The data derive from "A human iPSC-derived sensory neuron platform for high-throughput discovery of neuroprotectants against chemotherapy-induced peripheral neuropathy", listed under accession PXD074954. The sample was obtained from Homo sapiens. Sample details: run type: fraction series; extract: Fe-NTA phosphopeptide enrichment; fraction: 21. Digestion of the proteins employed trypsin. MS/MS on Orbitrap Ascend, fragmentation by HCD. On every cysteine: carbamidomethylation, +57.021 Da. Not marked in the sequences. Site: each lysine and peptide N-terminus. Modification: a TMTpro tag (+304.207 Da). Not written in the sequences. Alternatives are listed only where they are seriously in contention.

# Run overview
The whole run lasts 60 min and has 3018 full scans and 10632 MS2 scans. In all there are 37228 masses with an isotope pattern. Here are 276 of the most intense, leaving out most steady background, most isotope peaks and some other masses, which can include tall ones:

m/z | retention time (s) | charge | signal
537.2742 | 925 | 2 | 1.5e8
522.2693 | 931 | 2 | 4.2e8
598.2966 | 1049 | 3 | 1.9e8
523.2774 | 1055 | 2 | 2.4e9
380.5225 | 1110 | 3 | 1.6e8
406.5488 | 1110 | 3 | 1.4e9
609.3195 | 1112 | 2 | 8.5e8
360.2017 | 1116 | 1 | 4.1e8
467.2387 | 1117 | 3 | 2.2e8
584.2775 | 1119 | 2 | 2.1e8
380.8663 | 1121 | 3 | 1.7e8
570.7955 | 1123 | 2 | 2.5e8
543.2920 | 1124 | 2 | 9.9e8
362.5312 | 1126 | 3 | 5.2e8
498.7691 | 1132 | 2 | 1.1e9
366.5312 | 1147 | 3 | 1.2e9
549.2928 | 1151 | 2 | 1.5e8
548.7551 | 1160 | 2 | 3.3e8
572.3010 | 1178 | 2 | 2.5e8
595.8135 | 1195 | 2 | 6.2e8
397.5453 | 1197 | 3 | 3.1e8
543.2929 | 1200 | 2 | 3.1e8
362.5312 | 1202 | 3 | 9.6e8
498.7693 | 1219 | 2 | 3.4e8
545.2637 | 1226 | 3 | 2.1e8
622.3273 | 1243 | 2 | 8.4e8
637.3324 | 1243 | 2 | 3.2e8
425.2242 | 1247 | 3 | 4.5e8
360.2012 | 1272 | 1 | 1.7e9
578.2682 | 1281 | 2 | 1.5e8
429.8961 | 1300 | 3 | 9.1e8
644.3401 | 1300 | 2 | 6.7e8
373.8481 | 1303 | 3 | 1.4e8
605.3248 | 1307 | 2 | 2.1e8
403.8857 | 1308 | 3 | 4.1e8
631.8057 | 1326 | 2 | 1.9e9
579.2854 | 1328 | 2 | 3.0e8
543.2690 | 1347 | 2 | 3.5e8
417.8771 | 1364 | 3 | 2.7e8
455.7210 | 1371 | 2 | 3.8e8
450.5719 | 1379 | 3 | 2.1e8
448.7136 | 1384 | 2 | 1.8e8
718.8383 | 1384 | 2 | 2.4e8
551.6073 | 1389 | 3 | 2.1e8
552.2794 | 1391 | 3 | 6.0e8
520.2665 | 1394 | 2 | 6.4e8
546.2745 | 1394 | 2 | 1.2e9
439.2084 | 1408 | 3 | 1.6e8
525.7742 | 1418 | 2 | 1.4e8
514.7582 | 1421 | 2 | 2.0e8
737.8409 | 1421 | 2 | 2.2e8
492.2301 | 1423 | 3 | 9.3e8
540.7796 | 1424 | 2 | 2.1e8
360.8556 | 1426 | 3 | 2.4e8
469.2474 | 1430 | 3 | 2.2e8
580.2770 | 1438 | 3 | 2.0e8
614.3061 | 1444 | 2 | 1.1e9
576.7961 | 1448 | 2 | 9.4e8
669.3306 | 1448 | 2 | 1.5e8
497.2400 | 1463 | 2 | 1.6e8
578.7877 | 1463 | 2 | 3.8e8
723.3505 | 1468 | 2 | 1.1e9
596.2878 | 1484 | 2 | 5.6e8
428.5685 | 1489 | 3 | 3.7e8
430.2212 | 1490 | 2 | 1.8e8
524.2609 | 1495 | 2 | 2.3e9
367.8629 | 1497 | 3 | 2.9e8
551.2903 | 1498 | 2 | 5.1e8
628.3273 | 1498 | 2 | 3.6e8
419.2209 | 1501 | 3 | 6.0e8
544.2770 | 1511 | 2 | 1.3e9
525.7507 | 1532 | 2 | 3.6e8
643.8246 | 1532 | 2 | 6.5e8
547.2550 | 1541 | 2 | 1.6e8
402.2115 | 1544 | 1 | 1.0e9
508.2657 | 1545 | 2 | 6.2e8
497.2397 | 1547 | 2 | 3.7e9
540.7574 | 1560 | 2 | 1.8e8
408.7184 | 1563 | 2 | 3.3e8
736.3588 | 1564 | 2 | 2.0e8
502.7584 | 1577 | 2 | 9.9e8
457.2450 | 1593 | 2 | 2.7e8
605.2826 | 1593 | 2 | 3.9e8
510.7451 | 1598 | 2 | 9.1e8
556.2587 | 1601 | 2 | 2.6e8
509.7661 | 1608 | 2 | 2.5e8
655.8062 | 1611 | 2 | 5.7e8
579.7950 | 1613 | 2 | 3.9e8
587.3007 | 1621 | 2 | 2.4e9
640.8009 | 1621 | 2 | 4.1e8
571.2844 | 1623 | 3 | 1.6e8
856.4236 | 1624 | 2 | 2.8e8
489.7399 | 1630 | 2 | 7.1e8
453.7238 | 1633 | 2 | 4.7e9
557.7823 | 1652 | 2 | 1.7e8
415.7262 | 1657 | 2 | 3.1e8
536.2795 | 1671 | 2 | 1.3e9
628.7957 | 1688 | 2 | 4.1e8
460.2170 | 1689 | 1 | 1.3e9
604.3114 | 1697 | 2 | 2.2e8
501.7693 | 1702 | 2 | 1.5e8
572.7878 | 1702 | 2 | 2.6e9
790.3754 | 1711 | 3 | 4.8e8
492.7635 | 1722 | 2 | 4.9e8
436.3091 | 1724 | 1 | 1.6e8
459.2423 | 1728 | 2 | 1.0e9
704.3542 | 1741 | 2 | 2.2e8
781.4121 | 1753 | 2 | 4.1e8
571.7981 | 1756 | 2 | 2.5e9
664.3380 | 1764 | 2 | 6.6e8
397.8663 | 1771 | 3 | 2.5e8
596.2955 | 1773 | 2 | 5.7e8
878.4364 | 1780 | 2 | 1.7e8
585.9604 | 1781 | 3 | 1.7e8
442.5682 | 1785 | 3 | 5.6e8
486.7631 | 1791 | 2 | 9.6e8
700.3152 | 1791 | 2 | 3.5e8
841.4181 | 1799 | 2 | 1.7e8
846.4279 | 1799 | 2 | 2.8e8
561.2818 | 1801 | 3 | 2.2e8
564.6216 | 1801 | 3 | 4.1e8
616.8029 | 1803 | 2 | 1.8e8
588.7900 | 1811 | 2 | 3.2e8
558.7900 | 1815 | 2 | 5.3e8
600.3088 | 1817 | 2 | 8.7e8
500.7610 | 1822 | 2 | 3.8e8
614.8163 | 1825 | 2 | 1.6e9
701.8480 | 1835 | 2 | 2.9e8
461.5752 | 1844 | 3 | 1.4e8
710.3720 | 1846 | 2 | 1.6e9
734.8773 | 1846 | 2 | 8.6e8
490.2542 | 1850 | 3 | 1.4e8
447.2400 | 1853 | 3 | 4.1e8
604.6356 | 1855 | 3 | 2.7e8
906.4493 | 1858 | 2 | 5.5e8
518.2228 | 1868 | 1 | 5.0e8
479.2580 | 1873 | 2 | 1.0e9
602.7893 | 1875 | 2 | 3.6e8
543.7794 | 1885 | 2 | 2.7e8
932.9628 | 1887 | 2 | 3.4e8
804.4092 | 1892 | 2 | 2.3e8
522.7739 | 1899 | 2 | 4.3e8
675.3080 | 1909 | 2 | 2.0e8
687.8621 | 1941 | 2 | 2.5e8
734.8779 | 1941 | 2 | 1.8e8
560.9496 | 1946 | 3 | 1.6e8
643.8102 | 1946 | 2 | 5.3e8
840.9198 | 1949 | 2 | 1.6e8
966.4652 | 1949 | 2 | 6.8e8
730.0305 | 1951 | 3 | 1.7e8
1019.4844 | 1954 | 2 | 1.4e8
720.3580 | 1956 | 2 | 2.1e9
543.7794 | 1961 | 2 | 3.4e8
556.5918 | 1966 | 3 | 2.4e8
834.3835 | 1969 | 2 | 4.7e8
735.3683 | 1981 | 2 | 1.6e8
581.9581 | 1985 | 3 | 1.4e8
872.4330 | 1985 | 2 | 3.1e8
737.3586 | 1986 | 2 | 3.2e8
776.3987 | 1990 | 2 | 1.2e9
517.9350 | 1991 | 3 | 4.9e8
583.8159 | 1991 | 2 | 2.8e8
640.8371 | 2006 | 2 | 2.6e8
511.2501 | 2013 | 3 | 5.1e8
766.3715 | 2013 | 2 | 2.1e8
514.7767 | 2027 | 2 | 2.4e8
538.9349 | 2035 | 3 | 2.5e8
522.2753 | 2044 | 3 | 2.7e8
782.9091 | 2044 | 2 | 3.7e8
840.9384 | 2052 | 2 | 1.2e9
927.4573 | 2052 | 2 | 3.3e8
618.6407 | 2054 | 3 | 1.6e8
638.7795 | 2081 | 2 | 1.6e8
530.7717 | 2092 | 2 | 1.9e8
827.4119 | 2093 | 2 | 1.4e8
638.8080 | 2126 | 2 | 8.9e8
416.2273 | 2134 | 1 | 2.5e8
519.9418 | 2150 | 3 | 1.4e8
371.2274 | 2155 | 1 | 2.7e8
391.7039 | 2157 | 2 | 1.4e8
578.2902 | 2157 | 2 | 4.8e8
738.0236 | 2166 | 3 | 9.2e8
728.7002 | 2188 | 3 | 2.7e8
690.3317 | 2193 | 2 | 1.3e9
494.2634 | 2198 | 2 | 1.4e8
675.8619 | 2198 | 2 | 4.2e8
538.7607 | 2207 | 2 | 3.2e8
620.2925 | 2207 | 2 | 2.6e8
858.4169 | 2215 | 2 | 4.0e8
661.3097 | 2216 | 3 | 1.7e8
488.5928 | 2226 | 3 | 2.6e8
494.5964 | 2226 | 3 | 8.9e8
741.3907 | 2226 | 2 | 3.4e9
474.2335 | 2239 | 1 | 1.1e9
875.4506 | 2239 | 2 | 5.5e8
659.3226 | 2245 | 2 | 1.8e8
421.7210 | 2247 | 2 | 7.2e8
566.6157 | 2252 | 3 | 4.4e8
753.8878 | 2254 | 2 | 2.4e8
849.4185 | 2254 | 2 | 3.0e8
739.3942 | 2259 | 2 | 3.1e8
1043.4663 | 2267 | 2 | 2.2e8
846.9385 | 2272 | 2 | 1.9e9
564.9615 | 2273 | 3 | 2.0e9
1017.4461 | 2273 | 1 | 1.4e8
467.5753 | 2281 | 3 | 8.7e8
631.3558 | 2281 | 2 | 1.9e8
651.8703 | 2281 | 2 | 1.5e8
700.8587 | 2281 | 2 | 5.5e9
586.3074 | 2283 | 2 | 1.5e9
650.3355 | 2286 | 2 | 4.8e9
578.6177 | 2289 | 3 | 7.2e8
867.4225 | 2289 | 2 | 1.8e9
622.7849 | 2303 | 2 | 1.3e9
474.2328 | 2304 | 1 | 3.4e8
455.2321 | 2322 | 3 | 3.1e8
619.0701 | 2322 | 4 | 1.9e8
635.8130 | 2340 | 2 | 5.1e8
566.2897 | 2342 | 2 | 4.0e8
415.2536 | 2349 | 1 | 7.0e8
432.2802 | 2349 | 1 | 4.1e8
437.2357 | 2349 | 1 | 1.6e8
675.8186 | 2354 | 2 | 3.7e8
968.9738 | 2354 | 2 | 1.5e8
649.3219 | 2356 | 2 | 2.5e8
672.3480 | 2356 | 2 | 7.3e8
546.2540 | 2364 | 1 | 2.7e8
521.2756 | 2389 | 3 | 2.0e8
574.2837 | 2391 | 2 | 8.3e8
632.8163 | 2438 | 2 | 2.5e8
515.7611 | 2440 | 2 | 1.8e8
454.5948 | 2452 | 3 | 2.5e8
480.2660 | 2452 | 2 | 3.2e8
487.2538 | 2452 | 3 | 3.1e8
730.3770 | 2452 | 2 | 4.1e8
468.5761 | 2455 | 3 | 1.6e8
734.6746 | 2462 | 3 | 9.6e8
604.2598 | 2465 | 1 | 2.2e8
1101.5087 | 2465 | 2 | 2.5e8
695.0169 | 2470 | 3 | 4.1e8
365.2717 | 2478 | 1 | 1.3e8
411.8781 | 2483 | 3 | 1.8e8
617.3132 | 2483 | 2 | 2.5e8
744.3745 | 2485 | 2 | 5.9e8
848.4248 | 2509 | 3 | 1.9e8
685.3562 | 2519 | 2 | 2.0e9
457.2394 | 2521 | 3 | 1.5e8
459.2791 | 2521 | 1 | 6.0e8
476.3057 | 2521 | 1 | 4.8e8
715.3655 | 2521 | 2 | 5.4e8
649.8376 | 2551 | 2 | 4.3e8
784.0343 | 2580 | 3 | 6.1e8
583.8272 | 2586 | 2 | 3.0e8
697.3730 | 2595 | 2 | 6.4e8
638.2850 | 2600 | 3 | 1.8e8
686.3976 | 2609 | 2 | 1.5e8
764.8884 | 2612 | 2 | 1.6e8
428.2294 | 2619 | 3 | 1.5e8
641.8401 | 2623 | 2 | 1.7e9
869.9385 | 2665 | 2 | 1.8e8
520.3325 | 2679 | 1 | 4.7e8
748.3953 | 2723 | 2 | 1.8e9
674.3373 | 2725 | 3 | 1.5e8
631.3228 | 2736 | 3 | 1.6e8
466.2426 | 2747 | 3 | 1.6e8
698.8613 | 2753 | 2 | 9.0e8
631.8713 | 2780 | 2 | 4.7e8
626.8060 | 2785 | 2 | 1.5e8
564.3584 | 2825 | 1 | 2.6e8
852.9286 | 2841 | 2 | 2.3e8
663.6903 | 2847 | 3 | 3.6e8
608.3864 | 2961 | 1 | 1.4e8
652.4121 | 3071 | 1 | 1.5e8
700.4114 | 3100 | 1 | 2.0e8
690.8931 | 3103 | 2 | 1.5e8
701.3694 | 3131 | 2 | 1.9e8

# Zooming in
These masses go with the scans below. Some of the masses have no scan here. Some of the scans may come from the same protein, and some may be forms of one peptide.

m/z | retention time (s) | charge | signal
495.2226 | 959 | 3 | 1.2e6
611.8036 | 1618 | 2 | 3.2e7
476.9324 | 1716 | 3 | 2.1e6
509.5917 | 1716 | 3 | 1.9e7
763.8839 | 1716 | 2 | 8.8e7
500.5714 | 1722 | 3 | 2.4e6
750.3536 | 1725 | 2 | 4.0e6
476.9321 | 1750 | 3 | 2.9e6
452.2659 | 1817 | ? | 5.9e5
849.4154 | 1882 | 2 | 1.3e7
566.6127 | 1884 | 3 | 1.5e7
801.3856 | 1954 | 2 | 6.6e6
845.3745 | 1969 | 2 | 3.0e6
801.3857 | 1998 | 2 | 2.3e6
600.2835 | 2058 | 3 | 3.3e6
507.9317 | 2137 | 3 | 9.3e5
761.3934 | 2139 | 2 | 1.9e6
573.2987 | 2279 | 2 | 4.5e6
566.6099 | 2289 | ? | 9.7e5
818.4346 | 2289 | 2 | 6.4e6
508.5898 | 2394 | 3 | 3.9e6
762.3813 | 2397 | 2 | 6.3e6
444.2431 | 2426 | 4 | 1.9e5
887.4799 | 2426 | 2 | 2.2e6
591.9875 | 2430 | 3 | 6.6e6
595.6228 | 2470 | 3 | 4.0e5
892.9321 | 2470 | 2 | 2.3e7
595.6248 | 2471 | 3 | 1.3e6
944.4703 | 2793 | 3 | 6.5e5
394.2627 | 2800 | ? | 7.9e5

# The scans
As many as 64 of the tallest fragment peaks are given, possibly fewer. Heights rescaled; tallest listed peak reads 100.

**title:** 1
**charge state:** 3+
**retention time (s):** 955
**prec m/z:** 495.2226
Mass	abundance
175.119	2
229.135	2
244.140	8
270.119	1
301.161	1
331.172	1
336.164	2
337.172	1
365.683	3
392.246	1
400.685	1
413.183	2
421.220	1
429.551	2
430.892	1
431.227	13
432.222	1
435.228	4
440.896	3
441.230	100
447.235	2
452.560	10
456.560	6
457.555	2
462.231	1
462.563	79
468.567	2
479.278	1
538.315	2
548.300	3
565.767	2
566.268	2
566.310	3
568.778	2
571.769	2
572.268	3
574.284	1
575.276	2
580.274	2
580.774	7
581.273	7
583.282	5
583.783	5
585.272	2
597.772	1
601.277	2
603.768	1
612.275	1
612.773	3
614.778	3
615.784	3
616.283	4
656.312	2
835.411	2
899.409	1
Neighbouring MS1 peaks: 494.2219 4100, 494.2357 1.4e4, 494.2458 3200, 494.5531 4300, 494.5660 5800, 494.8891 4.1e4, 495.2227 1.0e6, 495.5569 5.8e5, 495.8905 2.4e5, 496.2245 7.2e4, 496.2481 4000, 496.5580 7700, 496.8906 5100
Proposed peptide: SSSM[+15.9949]ADRS[+79.9663]SR, probability 0.60 or SSSM[+15.9949]ADRSS[+79.9663]R, probability 0.40
Positional isomers that this scan does not fully resolve.
Protein: BAG family molecular chaperone regulator 2 (BAG2, O95816)
Fragment assignments (first sequence):
462.563 → precursor-98^3
244.140 → y2-18
566.310 → b3
548.300 → b3-18
835.411 → b6-64
538.315 → a3
175.119 → y1
479.278 → b2
331.172 → y3-98
392.246 → b1
899.409 → b6
337.172 → y6-98^2

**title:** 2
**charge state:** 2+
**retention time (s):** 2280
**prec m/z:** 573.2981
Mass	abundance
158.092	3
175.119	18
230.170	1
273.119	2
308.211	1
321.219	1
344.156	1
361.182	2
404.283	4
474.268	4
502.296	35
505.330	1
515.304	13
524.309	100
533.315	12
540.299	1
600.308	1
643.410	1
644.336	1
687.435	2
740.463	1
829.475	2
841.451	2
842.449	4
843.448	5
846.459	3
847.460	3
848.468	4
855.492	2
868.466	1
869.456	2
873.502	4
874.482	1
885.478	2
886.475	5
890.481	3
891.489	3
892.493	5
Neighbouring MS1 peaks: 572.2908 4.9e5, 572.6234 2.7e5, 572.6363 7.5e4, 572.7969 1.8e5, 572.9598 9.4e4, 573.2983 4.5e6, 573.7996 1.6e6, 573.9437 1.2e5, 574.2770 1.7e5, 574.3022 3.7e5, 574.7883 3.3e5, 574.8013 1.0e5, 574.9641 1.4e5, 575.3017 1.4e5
Proposed peptide: VTS[+79.9663]IADR, probability 0.98
Protein: Ribose-phosphate pyrophosphokinase 1 (PRPS1, P60891) (or a close relative)
Fragment assignments:
524.309 → precursor-98^2
175.119 → y1
873.502 → b6-98
404.283 → b1
474.268 → y4
158.092 → y1-17
273.119 → y2-17
687.435 → b4-98
361.182 → y3
344.156 → y3-17
505.330 → b2
644.336 → a3

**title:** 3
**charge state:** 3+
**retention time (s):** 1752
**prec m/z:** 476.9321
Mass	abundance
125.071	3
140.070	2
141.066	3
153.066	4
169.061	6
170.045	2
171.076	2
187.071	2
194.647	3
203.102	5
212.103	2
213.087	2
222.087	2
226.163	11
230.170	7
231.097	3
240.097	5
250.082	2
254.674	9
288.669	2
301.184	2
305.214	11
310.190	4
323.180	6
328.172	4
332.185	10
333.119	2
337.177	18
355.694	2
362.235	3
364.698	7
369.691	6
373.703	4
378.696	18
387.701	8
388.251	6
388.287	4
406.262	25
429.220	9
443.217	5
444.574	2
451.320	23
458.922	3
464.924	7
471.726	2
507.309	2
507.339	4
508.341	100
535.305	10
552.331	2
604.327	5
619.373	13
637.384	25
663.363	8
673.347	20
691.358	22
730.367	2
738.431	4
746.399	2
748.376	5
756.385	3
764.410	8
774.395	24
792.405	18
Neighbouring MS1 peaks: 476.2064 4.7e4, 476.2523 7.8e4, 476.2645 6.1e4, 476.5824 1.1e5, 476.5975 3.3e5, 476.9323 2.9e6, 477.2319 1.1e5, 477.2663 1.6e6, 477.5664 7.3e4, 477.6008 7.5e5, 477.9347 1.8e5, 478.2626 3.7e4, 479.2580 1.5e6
Proposed peptide: TES[-18.0106]STEGK, probability 0.60 or TESS[-18.0106]TEGK, probability 0.30
Positional isomers that this scan does not fully resolve.
Protein: Matrin-3 (MATR3, P43243)
Fragment assignments (first sequence):
508.341 → y2
406.262 → b1
637.384 → y3
774.395 → b5-18
451.320 → y1
691.358 → b4
673.347 → b4-18
792.405 → b5
619.373 → y3-18
226.163 → y1^2
305.214 → cleaved tag
535.305 → b2
254.674 → y2^2
663.363 → a4
764.410 → a5
169.061 → internal EG-18
203.102 → internal TE-28
604.327 → b3
310.190 → y3-18^2
738.431 → y4
231.097 → internal TE
213.087 → internal TE-18
187.071 → internal EG
507.309 → a2

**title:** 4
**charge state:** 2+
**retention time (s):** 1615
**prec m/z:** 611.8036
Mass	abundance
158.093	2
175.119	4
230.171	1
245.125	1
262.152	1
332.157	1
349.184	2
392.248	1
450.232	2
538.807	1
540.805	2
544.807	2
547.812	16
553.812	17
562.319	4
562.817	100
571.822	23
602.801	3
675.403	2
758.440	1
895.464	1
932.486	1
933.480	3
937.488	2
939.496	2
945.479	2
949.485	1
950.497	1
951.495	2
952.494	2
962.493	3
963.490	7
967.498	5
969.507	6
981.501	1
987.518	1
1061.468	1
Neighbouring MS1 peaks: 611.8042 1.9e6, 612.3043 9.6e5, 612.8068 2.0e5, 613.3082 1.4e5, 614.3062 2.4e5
Proposed peptide: SS[+79.9663]TLTSSR, probability 0.55 or SST[+79.9663]LTSSR, probability 0.40
Positional isomers that this scan does not fully resolve.
Protein: Tyrosine-protein kinase ABL1 (ABL1, P00519)
Fragment assignments (first sequence):
562.817 → precursor-98^2
562.319 → b3-98
175.119 → y1
602.801 → precursor-18^2
450.232 → y4
349.184 → y3
675.403 → b4-98
158.093 → y1-17
245.125 → y2-17
392.248 → b1
262.152 → y2
332.157 → y3-17

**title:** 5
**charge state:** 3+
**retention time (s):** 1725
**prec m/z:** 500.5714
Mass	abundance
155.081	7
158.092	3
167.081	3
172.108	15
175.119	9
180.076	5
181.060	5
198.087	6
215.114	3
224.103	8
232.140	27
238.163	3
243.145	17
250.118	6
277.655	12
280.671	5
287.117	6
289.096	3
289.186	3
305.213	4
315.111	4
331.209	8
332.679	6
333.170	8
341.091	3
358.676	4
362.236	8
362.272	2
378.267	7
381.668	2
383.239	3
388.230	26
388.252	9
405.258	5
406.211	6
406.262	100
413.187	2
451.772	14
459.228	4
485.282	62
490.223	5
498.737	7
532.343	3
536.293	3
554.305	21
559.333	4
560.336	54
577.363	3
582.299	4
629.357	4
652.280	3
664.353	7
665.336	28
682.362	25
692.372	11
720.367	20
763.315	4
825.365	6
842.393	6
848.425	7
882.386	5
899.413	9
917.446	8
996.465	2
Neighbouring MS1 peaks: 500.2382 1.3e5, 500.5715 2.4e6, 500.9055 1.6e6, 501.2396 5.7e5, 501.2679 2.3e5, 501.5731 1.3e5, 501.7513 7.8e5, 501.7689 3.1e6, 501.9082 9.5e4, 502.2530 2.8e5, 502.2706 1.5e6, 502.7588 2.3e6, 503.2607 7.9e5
Proposed peptide: TPGCQS[+79.9663]PGVGR, probability 0.99
Protein: Axin-2 (AXIN2, Q9Y2T1)
Fragment assignments:
406.262 → b1
485.282 → y5
560.336 → b3
232.140 → y2
388.230 → y4
682.362 → y7-98
554.305 → y6-98
720.367 → b4
243.145 → y5^2
277.655 → y6-98^2
692.372 → a4
899.413 → y9-98
175.119 → y1
331.209 → y3
917.446 → b6-98
498.737 → y10-98^2
378.267 → a1
155.081 → internal PG
848.425 → b5
842.393 → y8-98
305.213 → cleaved tag
315.111 → internal PGC
763.315 → y7-17
215.114 → y2-17
289.096 → internal CQ
652.280 → y6
158.092 → y1-17
532.343 → a3
381.668 → y7-18^2
996.465 → y10-98

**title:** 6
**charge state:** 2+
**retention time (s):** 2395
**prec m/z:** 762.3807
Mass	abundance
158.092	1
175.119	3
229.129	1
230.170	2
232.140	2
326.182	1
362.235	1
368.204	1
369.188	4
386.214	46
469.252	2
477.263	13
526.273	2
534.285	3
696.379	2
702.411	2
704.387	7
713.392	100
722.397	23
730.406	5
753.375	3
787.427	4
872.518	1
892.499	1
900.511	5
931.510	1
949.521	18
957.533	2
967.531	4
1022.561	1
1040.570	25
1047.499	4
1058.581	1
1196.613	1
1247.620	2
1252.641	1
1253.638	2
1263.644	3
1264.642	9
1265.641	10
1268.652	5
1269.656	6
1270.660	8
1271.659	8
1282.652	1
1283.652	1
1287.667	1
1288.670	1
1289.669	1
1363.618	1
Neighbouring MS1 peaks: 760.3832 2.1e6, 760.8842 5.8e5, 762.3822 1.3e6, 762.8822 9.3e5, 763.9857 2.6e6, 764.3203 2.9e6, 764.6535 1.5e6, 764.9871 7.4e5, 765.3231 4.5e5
Proposed peptide: GDGPVGLGT[+79.9663]PGGR, probability 0.99
Protein: Sodium- and chloride-dependent creatine transporter 1 (SLC6A8, P48029)
Fragment assignments:
713.392 → precursor-98^2
386.214 → y4
1040.570 → b9-98
949.521 → y11-98
477.263 → b2
730.406 → b5
900.511 → b7
787.427 → b6
369.188 → y4-17
1047.499 → y11
175.119 → y1
534.285 → b3
753.375 → precursor-18^2
957.533 → b8
696.379 → y8-98
702.411 → a5
232.140 → y2
469.252 → y5-98
526.273 → y6-98
368.204 → y4-18
362.235 → b1
872.518 → a7
892.499 → y10-98
158.092 → y1-17

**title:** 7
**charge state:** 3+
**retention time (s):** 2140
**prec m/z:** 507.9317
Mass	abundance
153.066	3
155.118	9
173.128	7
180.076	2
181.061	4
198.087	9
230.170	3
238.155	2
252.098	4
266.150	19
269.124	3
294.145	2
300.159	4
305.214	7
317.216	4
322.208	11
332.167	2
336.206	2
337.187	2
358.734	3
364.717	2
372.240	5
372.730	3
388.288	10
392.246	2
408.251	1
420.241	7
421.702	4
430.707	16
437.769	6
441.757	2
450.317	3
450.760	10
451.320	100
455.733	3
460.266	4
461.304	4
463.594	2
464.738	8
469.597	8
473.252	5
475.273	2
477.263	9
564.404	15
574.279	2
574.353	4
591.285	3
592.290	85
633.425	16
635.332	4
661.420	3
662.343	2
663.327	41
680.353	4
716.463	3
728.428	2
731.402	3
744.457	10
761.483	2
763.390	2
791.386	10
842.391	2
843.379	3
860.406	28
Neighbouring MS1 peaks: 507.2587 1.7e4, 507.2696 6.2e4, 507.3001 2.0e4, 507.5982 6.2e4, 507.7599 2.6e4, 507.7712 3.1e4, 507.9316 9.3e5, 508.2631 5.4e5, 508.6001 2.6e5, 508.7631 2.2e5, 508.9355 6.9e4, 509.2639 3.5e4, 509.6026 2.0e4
Proposed peptide: DGDAQS[+79.9663]LK, probability 0.99
Protein: Ubiquitin carboxyl-terminal hydrolase 15 (USP15, Q9Y4E8)
Fragment assignments:
451.320 → y1
592.290 → b3
663.327 → b4
860.406 → b6-98
633.425 → y3-98
564.404 → y2
791.386 → b5
477.263 → b2
420.241 → b1
305.214 → cleaved tag
317.216 → y3-98^2
635.332 → a4
731.402 → y3
763.390 → a5
574.279 → b3-18
392.246 → a1
761.483 → y4-98
475.273 → precursor-98^3

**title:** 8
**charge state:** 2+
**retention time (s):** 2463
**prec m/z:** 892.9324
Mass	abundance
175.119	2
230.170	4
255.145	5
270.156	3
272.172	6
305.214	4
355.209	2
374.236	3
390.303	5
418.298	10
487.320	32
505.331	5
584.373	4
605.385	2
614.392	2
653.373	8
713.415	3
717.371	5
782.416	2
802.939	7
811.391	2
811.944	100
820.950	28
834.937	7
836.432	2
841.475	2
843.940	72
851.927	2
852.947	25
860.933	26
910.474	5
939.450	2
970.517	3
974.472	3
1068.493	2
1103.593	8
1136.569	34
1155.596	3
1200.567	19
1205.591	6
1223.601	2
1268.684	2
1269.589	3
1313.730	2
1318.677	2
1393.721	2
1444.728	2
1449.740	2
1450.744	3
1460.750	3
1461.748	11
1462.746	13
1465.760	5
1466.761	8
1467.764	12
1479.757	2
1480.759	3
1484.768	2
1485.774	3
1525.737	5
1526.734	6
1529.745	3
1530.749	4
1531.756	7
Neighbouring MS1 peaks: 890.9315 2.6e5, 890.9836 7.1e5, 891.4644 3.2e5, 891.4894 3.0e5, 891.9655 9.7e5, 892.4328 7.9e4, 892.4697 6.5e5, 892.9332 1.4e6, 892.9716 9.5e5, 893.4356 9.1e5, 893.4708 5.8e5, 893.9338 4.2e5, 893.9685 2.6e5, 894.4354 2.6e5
Proposed peptide: LS[+79.9663]PEQEGQLM[+15.9949]PR, probability 0.99
Protein: Integrator complex subunit 1 (INTS1, Q8N201)
Fragment assignments:
843.940 → precursor-98^2
1136.569 → y10-64
487.320 → b2-98
860.933 → precursor-64^2
1200.567 → y10
418.298 → b1
653.373 → y6-64
272.172 → y2
717.371 → y6
255.145 → y2-17
390.303 → a1
910.474 → y8-64
305.214 → cleaved tag
584.373 → b3-98
974.472 → y8
970.517 → b6-98
1269.589 → y11-98
713.415 → b4-98
1155.596 → b8-98
175.119 → y1
782.416 → y7-64
1268.684 → b9-98
811.391 → b4
841.475 → b5-98
939.450 → b5
1068.493 → b6
355.209 → y3-64

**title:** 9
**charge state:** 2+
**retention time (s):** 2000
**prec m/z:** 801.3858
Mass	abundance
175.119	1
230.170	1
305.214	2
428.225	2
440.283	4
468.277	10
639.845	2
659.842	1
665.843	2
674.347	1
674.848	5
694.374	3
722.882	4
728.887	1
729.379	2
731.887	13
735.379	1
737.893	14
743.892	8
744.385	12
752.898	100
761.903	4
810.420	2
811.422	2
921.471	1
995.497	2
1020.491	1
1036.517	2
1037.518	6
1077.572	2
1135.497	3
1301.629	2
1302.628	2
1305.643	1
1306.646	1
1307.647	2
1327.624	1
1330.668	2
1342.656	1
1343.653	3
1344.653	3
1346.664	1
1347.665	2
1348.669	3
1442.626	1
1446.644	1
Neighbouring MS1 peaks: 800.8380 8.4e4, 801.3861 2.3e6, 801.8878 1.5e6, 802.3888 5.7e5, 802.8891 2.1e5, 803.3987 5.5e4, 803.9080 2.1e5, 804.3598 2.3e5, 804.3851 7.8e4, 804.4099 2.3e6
Proposed peptide: YPEPERPS[+79.9663]SR, probability 0.50 or YPEPERPSS[+79.9663]R, probability 0.35
Positional isomers that this scan does not fully resolve.
Protein: Protein transport protein Sec16A (SEC16A, O15027)
Fragment assignments (first sequence):
468.277 → b1
440.283 → a1
694.374 → b3
1036.517 → y9-98
305.214 → cleaved tag
810.420 → y7-98
428.225 → y4-98
175.119 → y1

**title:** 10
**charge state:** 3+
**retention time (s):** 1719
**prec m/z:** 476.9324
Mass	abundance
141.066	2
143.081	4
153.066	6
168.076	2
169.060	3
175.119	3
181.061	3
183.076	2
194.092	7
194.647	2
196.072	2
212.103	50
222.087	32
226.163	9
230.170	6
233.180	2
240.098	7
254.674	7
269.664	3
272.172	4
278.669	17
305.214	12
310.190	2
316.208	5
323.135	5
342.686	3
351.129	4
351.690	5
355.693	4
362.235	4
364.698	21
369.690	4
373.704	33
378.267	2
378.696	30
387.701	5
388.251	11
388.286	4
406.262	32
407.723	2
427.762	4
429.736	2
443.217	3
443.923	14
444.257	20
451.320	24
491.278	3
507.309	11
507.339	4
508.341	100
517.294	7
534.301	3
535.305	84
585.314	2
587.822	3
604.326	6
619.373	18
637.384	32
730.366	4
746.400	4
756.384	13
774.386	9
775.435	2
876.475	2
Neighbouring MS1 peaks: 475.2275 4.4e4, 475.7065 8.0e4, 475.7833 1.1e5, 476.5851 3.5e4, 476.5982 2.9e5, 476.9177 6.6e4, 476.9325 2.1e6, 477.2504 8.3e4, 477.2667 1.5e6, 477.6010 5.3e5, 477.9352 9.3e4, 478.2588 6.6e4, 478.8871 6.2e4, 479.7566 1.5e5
Proposed peptide: TES[-18.0106]STEGK, probability 0.50 or TESS[-18.0106]TEGK, probability 0.30 or TESST[-18.0106]EGK, probability 0.15
Positional isomers that this scan does not fully resolve.
Protein: Matrin-3 (MATR3, P43243)
Fragment assignments (first sequence):
508.341 → y2
535.305 → b2
637.384 → y3
406.262 → b1
451.320 → y1
619.373 → y3-18
305.214 → cleaved tag
507.309 → a2
226.163 → y1^2
254.674 → y2^2
517.294 → b2-18
604.326 → b3
378.267 → a1
310.190 → y3-18^2
876.475 → y6-18

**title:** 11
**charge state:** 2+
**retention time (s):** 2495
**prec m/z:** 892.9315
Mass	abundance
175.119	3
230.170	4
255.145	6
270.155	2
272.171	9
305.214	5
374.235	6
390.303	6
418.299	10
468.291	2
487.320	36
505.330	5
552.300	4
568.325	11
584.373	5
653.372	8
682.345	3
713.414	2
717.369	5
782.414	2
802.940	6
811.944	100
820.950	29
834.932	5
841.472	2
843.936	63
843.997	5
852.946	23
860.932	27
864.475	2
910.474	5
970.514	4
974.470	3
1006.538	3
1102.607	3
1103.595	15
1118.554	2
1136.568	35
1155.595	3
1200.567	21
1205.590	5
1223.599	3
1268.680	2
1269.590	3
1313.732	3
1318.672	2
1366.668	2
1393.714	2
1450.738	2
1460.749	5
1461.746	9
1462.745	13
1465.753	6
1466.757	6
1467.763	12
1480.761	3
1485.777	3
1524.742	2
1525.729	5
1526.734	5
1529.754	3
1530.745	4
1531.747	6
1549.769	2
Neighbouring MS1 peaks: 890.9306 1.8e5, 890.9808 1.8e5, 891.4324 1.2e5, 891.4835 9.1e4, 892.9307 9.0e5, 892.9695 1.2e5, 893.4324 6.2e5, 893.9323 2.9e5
The same precursor as scan 8. The peaks in common include scan 8's b1, y1, y2, y6, y8 and y10.
Proposed peptide: LS[+79.9663]PEQEGQLM[+15.9949]PR, probability 0.99
Protein: Integrator complex subunit 1 (INTS1, Q8N201)
Fragment assignments:
843.936 → precursor-98^2
487.320 → b2-98
1136.568 → y10-64
860.932 → precursor-64^2
1200.567 → y10
418.299 → b1
272.171 → y2
653.372 → y6-64
390.303 → a1
255.145 → y2-17
305.214 → cleaved tag
584.373 → b3-98
910.474 → y8-64
717.369 → y6
970.514 → b6-98
1155.595 → b8-98
175.119 → y1
1269.590 → y11-98
974.470 → y8
682.345 → b3
782.414 → y7-64
841.472 → b5-98
713.414 → b4-98
1268.680 → b9-98
468.291 → y4-64
1366.668 → b9

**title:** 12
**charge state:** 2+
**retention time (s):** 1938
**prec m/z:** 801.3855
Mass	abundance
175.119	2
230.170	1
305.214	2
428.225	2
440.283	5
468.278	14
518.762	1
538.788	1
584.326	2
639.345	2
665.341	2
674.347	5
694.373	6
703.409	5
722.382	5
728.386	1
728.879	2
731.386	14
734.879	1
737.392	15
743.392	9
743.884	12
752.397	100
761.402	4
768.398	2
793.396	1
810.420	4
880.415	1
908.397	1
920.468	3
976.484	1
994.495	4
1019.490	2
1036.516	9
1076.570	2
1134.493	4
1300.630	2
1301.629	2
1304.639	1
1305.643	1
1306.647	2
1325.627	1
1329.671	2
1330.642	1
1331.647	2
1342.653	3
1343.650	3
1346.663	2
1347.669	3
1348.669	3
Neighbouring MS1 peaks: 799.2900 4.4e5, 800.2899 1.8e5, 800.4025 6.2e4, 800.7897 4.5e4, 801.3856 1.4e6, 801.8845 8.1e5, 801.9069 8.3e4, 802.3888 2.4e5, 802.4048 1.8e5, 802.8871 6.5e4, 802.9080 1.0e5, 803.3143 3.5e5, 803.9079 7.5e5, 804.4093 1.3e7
Proposed peptide: YPEPERPSS[+79.9663]R, probability 0.60 or YPEPERPS[+79.9663]SR, probability 0.40
Positional isomers that this scan does not fully resolve.
Protein: Protein transport protein Sec16A (SEC16A, O15027)
Fragment assignments (first sequence):
752.397 → precursor-98^2
468.278 → b1
1036.516 → y9-98
694.373 → b3
440.283 → a1
810.420 → y7-98
1134.493 → y9
920.468 → b5
428.225 → y4-98
1329.671 → b9-98
175.119 → y1
305.214 → cleaved tag
1076.570 → b6
665.341 → b9-98^2
584.326 → y5-98
908.397 → y7
538.788 → b6^2
518.762 → y9-98^2

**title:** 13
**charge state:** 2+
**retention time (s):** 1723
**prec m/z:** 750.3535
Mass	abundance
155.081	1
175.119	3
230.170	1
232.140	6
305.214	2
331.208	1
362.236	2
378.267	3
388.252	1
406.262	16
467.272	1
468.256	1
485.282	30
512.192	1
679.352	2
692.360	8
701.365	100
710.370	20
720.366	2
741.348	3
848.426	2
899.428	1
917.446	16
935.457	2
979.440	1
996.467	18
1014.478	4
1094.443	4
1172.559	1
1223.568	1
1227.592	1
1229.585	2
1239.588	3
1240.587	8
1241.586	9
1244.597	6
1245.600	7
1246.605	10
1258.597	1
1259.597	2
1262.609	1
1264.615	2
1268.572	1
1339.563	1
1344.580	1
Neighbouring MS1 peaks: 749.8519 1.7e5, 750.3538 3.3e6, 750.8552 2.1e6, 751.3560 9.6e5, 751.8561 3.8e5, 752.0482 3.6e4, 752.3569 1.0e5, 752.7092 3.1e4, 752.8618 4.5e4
Same neutral mass as scan 5, in a different charge state and at about the same time. Recurring here: scan 5's b1, b4, b5, y1, y2, y3 and y5.
Proposed peptide: TPGCQS[+79.9663]PGVGR, probability 0.99
Protein: Axin-2 (AXIN2, Q9Y2T1)
Fragment assignments:
701.365 → precursor-98^2
485.282 → y5
996.467 → y10-98
406.262 → b1
917.446 → b6-98
232.140 → y2
1094.443 → y10
175.119 → y1
378.267 → a1
741.348 → precursor-18^2
720.366 → b4
848.426 → b5
305.214 → cleaved tag
331.208 → y3
1268.572 → b9
155.081 → internal PG
468.256 → y5-17

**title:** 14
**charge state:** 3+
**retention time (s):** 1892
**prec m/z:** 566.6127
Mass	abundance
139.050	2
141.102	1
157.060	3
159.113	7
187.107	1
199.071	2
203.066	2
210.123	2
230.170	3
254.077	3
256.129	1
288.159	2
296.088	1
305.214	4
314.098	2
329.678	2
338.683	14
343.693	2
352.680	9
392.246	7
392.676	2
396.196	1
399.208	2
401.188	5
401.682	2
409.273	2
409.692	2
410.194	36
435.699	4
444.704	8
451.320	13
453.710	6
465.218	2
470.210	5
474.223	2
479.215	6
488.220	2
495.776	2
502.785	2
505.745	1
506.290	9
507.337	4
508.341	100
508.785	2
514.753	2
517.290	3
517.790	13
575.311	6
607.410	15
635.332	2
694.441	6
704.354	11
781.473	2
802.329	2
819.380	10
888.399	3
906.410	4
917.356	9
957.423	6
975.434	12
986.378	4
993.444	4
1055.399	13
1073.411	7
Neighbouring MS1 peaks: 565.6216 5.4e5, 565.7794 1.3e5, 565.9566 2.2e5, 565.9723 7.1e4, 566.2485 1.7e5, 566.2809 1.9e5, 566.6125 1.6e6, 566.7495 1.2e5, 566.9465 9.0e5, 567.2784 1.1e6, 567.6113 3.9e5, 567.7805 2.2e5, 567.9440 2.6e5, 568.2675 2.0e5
Proposed peptide: SNS[+79.9663]EDSSVGK, probability 0.99
Protein: SAM and SH3 domain-containing protein 1 (SASH1, O94885)
Fragment assignments:
508.341 → y2
607.410 → y3
451.320 → y1
704.354 → b4-98
819.380 → b5-98
506.290 → b2
917.356 → b5
159.113 → internal SV-28
1073.411 → b7-18
392.246 → b1
575.311 → b3-98
694.441 → y4
993.444 → b7-98
305.214 → cleaved tag
906.410 → b6-98
986.378 → b6-18
203.066 → internal DS
802.329 → b4
781.473 → y5
187.107 → internal SV

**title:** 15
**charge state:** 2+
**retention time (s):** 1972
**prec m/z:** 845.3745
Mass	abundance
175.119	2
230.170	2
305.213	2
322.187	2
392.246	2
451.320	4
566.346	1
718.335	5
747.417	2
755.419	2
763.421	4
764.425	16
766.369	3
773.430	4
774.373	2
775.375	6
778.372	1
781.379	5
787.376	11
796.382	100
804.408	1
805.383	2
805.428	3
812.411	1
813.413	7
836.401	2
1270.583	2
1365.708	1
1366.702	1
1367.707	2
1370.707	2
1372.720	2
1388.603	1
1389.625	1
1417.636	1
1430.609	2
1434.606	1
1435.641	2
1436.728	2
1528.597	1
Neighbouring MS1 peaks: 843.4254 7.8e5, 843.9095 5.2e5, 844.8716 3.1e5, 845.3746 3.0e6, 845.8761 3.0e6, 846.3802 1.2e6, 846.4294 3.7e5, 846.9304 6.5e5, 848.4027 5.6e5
Proposed peptide: not identified

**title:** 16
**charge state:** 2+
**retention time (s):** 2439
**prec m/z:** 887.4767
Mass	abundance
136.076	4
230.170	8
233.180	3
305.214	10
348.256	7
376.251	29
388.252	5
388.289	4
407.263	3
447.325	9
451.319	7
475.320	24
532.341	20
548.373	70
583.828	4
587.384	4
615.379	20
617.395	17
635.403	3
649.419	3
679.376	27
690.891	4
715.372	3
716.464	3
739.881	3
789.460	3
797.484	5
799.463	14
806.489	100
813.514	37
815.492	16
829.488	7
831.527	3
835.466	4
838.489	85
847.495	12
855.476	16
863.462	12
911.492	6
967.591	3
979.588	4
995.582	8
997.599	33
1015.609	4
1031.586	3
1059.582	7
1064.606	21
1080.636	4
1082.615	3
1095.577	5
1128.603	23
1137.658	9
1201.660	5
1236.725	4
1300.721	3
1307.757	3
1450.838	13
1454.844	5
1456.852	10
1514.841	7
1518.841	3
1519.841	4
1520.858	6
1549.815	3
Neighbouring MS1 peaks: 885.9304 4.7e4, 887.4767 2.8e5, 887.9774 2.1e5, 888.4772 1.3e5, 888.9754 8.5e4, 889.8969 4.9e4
Proposed peptide: AVGM[+15.9949]PSPVS[+79.9663]PK, probability 0.99
Protein: AF4/FMR2 family member 4 (AFF4, Q9UHB7)
Fragment assignments:
838.489 → precursor-98^2
548.373 → y2
813.514 → y5-98
997.599 → y7-98
376.251 → b1
679.376 → b4
475.320 → b2
1128.603 → b9-98
532.341 → b3
615.379 → b4-64
617.395 → y3-98
855.476 → precursor-64^2
799.463 → b6-64
863.462 → b6
305.214 → cleaved tag
447.325 → a2
995.582 → b8-64
348.256 → a1
451.319 → y1
1059.582 → b8
911.492 → y5
1095.577 → y7
1201.660 → y9-98
835.466 → a6
407.263 → y5-98^2
1300.721 → y10-98
716.464 → y4-98
1031.586 → a8
715.372 → y3

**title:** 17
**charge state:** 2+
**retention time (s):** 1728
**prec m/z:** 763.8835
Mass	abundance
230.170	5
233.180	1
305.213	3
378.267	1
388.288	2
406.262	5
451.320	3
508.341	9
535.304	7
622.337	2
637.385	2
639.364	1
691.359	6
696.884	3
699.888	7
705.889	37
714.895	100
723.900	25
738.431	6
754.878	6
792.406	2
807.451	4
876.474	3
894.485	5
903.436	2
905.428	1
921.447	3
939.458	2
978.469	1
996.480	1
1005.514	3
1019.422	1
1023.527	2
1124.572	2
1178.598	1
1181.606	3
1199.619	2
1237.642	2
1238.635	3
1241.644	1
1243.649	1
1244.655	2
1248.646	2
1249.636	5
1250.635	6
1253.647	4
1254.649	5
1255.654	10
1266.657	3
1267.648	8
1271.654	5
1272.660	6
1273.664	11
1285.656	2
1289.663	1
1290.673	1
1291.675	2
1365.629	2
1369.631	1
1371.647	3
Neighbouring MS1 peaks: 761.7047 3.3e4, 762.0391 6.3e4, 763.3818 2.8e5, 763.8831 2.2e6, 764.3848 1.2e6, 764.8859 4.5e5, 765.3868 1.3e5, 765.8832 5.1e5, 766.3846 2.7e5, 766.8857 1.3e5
Proposed peptide: TESS[+79.9663]TEGK, probability 0.98
Protein: Matrin-3 (MATR3, P43243)
Fragment assignments:
714.895 → precursor-98^2
508.341 → y2
535.304 → b2
738.431 → y4
691.359 → b4-98
754.878 → precursor-18^2
894.485 → y6-98
406.262 → b1
807.451 → y5-98
921.447 → b6-98
305.213 → cleaved tag
451.320 → y1
622.337 → b3
637.385 → y3
1023.527 → y7-98
792.406 → b5-98
1019.422 → b6
978.469 → b7-98
378.267 → a1
905.428 → y5

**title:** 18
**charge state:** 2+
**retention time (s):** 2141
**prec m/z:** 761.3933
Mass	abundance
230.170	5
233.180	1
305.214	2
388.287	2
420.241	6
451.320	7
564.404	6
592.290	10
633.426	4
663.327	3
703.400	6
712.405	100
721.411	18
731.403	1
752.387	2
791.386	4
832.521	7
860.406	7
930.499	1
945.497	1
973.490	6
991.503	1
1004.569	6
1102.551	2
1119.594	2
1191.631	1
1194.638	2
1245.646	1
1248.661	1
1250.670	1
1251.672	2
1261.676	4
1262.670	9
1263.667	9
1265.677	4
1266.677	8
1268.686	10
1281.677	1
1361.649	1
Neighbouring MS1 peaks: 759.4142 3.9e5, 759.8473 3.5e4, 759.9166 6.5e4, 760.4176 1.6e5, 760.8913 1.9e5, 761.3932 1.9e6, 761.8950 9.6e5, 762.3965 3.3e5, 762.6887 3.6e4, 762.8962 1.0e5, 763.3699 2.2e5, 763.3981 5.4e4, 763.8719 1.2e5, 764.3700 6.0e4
The same neutral mass as scan 7, in a different charge state and at about the same time. Recurring here: scan 7's b1, b3, b4, b5, y1, y2 and y3.
Proposed peptide: DGDAQS[+79.9663]LK, probability 0.99
Protein: Ubiquitin carboxyl-terminal hydrolase 15 (USP15, Q9Y4E8)
Fragment assignments:
712.405 → precursor-98^2
592.290 → b3
860.406 → b6-98
832.521 → y5-98
451.320 → y1
420.241 → b1
1004.569 → y7-98
564.404 → y2
973.490 → b7-98
633.426 → y3-98
791.386 → b5
663.327 → b4
305.214 → cleaved tag
752.387 → precursor-18^2
1102.551 → y7
930.499 → y5
731.403 → y3

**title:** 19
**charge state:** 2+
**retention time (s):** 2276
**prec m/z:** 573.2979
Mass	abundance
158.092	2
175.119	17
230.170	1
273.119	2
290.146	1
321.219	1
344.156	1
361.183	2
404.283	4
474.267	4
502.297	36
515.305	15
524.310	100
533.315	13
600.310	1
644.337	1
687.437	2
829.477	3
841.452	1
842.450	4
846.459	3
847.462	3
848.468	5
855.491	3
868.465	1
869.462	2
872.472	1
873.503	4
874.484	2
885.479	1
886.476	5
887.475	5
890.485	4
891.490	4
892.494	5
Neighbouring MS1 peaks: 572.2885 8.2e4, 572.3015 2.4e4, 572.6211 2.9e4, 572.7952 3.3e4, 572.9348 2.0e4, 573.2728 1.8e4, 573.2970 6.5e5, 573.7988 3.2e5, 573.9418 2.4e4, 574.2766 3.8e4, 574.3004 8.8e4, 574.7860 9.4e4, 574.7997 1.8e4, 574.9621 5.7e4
Same precursor as scan 2 and at about the same time. Shared peaks include scan 2's b1, y1, y3 and y4.
Proposed peptide: VTS[+79.9663]IADR, probability 0.55 or VT[+79.9663]SIADR, probability 0.45
Positional isomers that this scan does not fully resolve.
Protein: Ribose-phosphate pyrophosphokinase 1 (PRPS1, P60891) (or a close relative)
Fragment assignments (first sequence):
524.310 → precursor-98^2
175.119 → y1
873.503 → b6-98
404.283 → b1
474.267 → y4
273.119 → y2-17
158.092 → y1-17
361.183 → y3
687.437 → b4-98
290.146 → y2
644.337 → a3
344.156 → y3-17

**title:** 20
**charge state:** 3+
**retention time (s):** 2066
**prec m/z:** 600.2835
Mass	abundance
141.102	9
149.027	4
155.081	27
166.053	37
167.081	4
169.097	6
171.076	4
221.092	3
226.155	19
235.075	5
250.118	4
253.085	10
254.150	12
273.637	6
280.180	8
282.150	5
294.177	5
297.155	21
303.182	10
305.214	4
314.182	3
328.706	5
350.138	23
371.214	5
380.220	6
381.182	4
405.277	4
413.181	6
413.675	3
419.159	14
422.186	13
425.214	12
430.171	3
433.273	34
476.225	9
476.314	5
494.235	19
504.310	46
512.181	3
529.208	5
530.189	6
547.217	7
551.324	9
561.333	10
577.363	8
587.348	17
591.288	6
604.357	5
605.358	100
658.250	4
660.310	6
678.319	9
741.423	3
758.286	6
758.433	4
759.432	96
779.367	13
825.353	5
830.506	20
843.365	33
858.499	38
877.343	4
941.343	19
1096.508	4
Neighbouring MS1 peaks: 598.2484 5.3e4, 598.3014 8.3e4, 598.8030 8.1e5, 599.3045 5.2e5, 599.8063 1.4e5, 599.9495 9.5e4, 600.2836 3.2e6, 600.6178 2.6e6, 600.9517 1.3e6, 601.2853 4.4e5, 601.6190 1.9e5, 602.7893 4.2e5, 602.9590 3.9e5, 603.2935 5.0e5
Proposed peptide: QATPGVPAQQS[+79.9663]PSM[+15.9949], probability 0.99
Protein: Lysine-specific histone demethylase 1A (KDM1A, O60341)
Fragment assignments:
605.358 → b3
759.432 → b5
504.310 → b2
858.499 → b6
166.053 → y1
433.273 → b1
843.365 → y8-98
155.081 → internal PG
350.138 → y3
297.155 → internal PAQ
830.506 → a6
941.343 → y8
587.348 → b3-18
419.159 → y4-98
254.150 → internal PGV
425.214 → internal PAQQ
253.085 → y2
141.102 → internal PA-28
577.363 → a3
547.217 → y5-98
169.097 → internal PA
235.075 → y2-18
476.314 → a2
877.343 → y8-64
405.277 → a1
1096.508 → y11-98
305.214 → cleaved tag
741.423 → b5-18

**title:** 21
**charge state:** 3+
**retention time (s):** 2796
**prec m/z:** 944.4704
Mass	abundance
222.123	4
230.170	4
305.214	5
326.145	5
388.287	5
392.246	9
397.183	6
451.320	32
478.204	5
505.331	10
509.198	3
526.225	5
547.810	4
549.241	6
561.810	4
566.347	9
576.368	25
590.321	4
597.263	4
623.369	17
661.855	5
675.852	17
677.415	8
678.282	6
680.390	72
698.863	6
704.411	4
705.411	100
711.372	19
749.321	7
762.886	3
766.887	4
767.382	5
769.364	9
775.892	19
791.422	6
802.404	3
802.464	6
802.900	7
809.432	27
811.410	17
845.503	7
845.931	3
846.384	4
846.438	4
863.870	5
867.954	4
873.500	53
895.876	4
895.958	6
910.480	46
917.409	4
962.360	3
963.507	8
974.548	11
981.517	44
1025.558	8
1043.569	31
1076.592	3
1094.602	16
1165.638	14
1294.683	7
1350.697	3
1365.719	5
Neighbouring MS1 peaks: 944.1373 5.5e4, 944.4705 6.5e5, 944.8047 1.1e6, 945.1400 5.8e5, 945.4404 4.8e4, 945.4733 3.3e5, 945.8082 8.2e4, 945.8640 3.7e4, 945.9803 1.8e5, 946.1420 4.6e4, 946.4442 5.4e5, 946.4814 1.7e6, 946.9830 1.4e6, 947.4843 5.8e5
Proposed peptide: SLAEPATS[+79.9663]PGGNAEALATEGGDK, probability 0.99
Protein: Zinc finger and BTB domain-containing protein 17 (ZBTB17, Q13105)
Fragment assignments:
705.411 → b4
680.390 → y4
873.500 → b6
910.480 → y6
981.517 → y7
451.320 → y1
1043.569 → b8-98
809.432 → y5
576.368 → b3
623.369 → y3
1094.602 → y8
1165.638 → y9
974.548 → b7
505.331 → b2
566.347 → y2
392.246 → b1
963.507 → y7-18
677.415 → a4
845.503 → a6
1294.683 → y10
791.422 → y5-18
802.464 → b5
397.183 → internal PGGNA
305.214 → cleaved tag
1365.719 → y11
326.145 → internal PGGN
526.225 → internal PGGNAE
547.810 → y8^2
846.438 → y15^2 iso1
1076.592 → y8-18
845.931 → y15^2

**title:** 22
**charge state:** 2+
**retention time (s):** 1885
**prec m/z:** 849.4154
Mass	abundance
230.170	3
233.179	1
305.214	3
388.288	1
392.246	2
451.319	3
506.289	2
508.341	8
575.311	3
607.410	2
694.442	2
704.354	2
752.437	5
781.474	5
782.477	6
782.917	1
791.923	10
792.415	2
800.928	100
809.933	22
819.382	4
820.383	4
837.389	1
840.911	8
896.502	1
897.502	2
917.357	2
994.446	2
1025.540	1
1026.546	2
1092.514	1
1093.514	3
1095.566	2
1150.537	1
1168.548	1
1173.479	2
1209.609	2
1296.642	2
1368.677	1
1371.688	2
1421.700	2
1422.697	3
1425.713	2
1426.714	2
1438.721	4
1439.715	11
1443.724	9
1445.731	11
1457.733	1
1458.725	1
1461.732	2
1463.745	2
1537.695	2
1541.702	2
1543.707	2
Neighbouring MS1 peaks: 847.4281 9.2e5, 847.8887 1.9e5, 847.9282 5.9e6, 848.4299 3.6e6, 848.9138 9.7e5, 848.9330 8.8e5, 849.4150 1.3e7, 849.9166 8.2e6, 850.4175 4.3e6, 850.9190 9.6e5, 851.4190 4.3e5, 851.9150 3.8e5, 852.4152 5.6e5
The same neutral mass as scan 14, at another charge and at about the same time. Shared peaks include that scan's b1, b2, b5, y1, y2, y3, y4 and y5.
Proposed peptide: SNS[+79.9663]EDSSVGK, probability 0.99
Protein: SAM and SH3 domain-containing protein 1 (SASH1, O94885)
Fragment assignments:
508.341 → y2
781.474 → y5
819.382 → b5-98
575.311 → b3-98
305.214 → cleaved tag
451.319 → y1
392.246 → b1
607.410 → y3
917.357 → b5
506.289 → b2
694.442 → y4
704.354 → b4-98
896.502 → y6
1092.514 → b8-98
1025.540 → y7

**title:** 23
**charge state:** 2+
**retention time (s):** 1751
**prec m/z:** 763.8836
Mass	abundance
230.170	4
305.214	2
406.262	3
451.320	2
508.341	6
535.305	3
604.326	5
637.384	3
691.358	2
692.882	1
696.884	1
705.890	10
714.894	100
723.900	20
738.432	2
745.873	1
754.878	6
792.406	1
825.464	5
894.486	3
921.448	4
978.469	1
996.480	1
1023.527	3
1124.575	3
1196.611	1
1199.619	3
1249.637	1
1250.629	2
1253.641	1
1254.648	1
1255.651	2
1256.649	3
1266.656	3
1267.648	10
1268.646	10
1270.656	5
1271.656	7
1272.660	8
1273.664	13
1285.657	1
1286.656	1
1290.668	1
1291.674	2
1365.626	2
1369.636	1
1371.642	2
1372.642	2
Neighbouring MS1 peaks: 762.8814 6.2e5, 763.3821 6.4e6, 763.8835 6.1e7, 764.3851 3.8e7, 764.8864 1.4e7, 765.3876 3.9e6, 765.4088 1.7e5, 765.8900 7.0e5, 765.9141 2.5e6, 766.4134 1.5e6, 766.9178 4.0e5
Same precursor as scan 17 and at about the same time. A modification may sit on another residue here, which would move the fragments between the two sites. Shared peaks include that scan's b1, b2, y1, y2, y3 and y4.
Proposed peptide: TES[+79.9663]STEGK, probability 0.98
Protein: Matrin-3 (MATR3, P43243)
Fragment assignments:
714.894 → precursor-98^2
508.341 → y2
754.878 → precursor-18^2
604.326 → b3-98
825.464 → y5
921.448 → b6-98
1023.527 → y7-98
406.262 → b1
535.305 → b2
894.486 → y6-98
637.384 → y3
305.214 → cleaved tag
738.432 → y4
451.320 → y1
691.358 → b4-98
978.469 → b7-98
792.406 → b5-98

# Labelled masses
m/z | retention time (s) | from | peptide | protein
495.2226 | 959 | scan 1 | SSSM[+15.9949]ADRS[+79.9663]SR (site uncertain) | BAG2
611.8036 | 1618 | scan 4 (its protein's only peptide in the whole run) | SS[+79.9663]TLTSSR (site uncertain) | ABL1 (rests on one peptide)
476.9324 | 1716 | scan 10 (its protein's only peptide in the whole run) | TES[-18.0106]STEGK (site uncertain) | MATR3 (rests on one peptide)
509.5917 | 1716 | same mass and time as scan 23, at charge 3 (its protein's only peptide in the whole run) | TES[+79.9663]STEGK | MATR3 (rests on one peptide)
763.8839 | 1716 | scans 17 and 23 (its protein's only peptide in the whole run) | TES[+79.9663]STEGK | MATR3 (rests on one peptide)
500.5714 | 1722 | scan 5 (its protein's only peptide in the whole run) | TPGCQS[+79.9663]PGVGR | AXIN2 (rests on one peptide)
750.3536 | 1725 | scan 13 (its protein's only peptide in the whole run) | TPGCQS[+79.9663]PGVGR | AXIN2 (rests on one peptide)
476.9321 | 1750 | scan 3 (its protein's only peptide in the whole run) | TES[-18.0106]STEGK (site uncertain) | MATR3 (rests on one peptide)
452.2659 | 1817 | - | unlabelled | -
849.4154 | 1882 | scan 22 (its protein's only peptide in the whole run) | SNS[+79.9663]EDSSVGK | SASH1 (rests on one peptide)
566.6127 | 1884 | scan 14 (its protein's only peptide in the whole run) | SNS[+79.9663]EDSSVGK | SASH1 (rests on one peptide)
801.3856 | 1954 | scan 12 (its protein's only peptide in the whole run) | YPEPERPSS[+79.9663]R (site uncertain) | SEC16A (rests on one peptide)
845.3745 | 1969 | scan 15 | unlabelled | -
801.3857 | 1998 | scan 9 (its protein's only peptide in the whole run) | YPEPERPS[+79.9663]SR (site uncertain) | SEC16A (rests on one peptide)
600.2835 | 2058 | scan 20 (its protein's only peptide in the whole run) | QATPGVPAQQS[+79.9663]PSM[+15.9949] | KDM1A (rests on one peptide)
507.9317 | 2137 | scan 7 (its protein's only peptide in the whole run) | DGDAQS[+79.9663]LK | USP15 (rests on one peptide)
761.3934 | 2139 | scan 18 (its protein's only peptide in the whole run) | DGDAQS[+79.9663]LK | USP15 (rests on one peptide)
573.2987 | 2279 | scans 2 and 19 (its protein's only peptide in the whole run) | VTS[+79.9663]IADR | PRPS1 (or a close relative) (rests on one peptide)
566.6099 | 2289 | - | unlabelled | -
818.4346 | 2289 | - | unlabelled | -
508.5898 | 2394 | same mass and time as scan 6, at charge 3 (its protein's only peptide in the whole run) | GDGPVGLGT[+79.9663]PGGR | SLC6A8 (rests on one peptide)
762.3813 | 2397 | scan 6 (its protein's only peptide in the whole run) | GDGPVGLGT[+79.9663]PGGR | SLC6A8 (rests on one peptide)
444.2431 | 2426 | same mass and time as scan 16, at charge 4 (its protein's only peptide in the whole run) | AVGM[+15.9949]PSPVS[+79.9663]PK | AFF4 (rests on one peptide)
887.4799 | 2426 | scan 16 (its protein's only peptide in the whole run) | AVGM[+15.9949]PSPVS[+79.9663]PK | AFF4 (rests on one peptide)
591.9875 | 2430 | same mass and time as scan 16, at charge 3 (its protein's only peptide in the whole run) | AVGM[+15.9949]PSPVS[+79.9663]PK | AFF4 (rests on one peptide)
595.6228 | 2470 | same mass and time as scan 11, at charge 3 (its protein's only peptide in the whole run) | LS[+79.9663]PEQEGQLM[+15.9949]PR | INTS1 (rests on one peptide)
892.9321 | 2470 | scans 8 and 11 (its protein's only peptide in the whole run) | LS[+79.9663]PEQEGQLM[+15.9949]PR | INTS1 (rests on one peptide)
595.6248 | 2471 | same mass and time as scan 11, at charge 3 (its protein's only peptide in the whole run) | LS[+79.9663]PEQEGQLM[+15.9949]PR | INTS1 (rests on one peptide)
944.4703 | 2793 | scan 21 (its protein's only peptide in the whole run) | SLAEPATS[+79.9663]PGGNAEALATEGGDK | ZBTB17 (rests on one peptide)
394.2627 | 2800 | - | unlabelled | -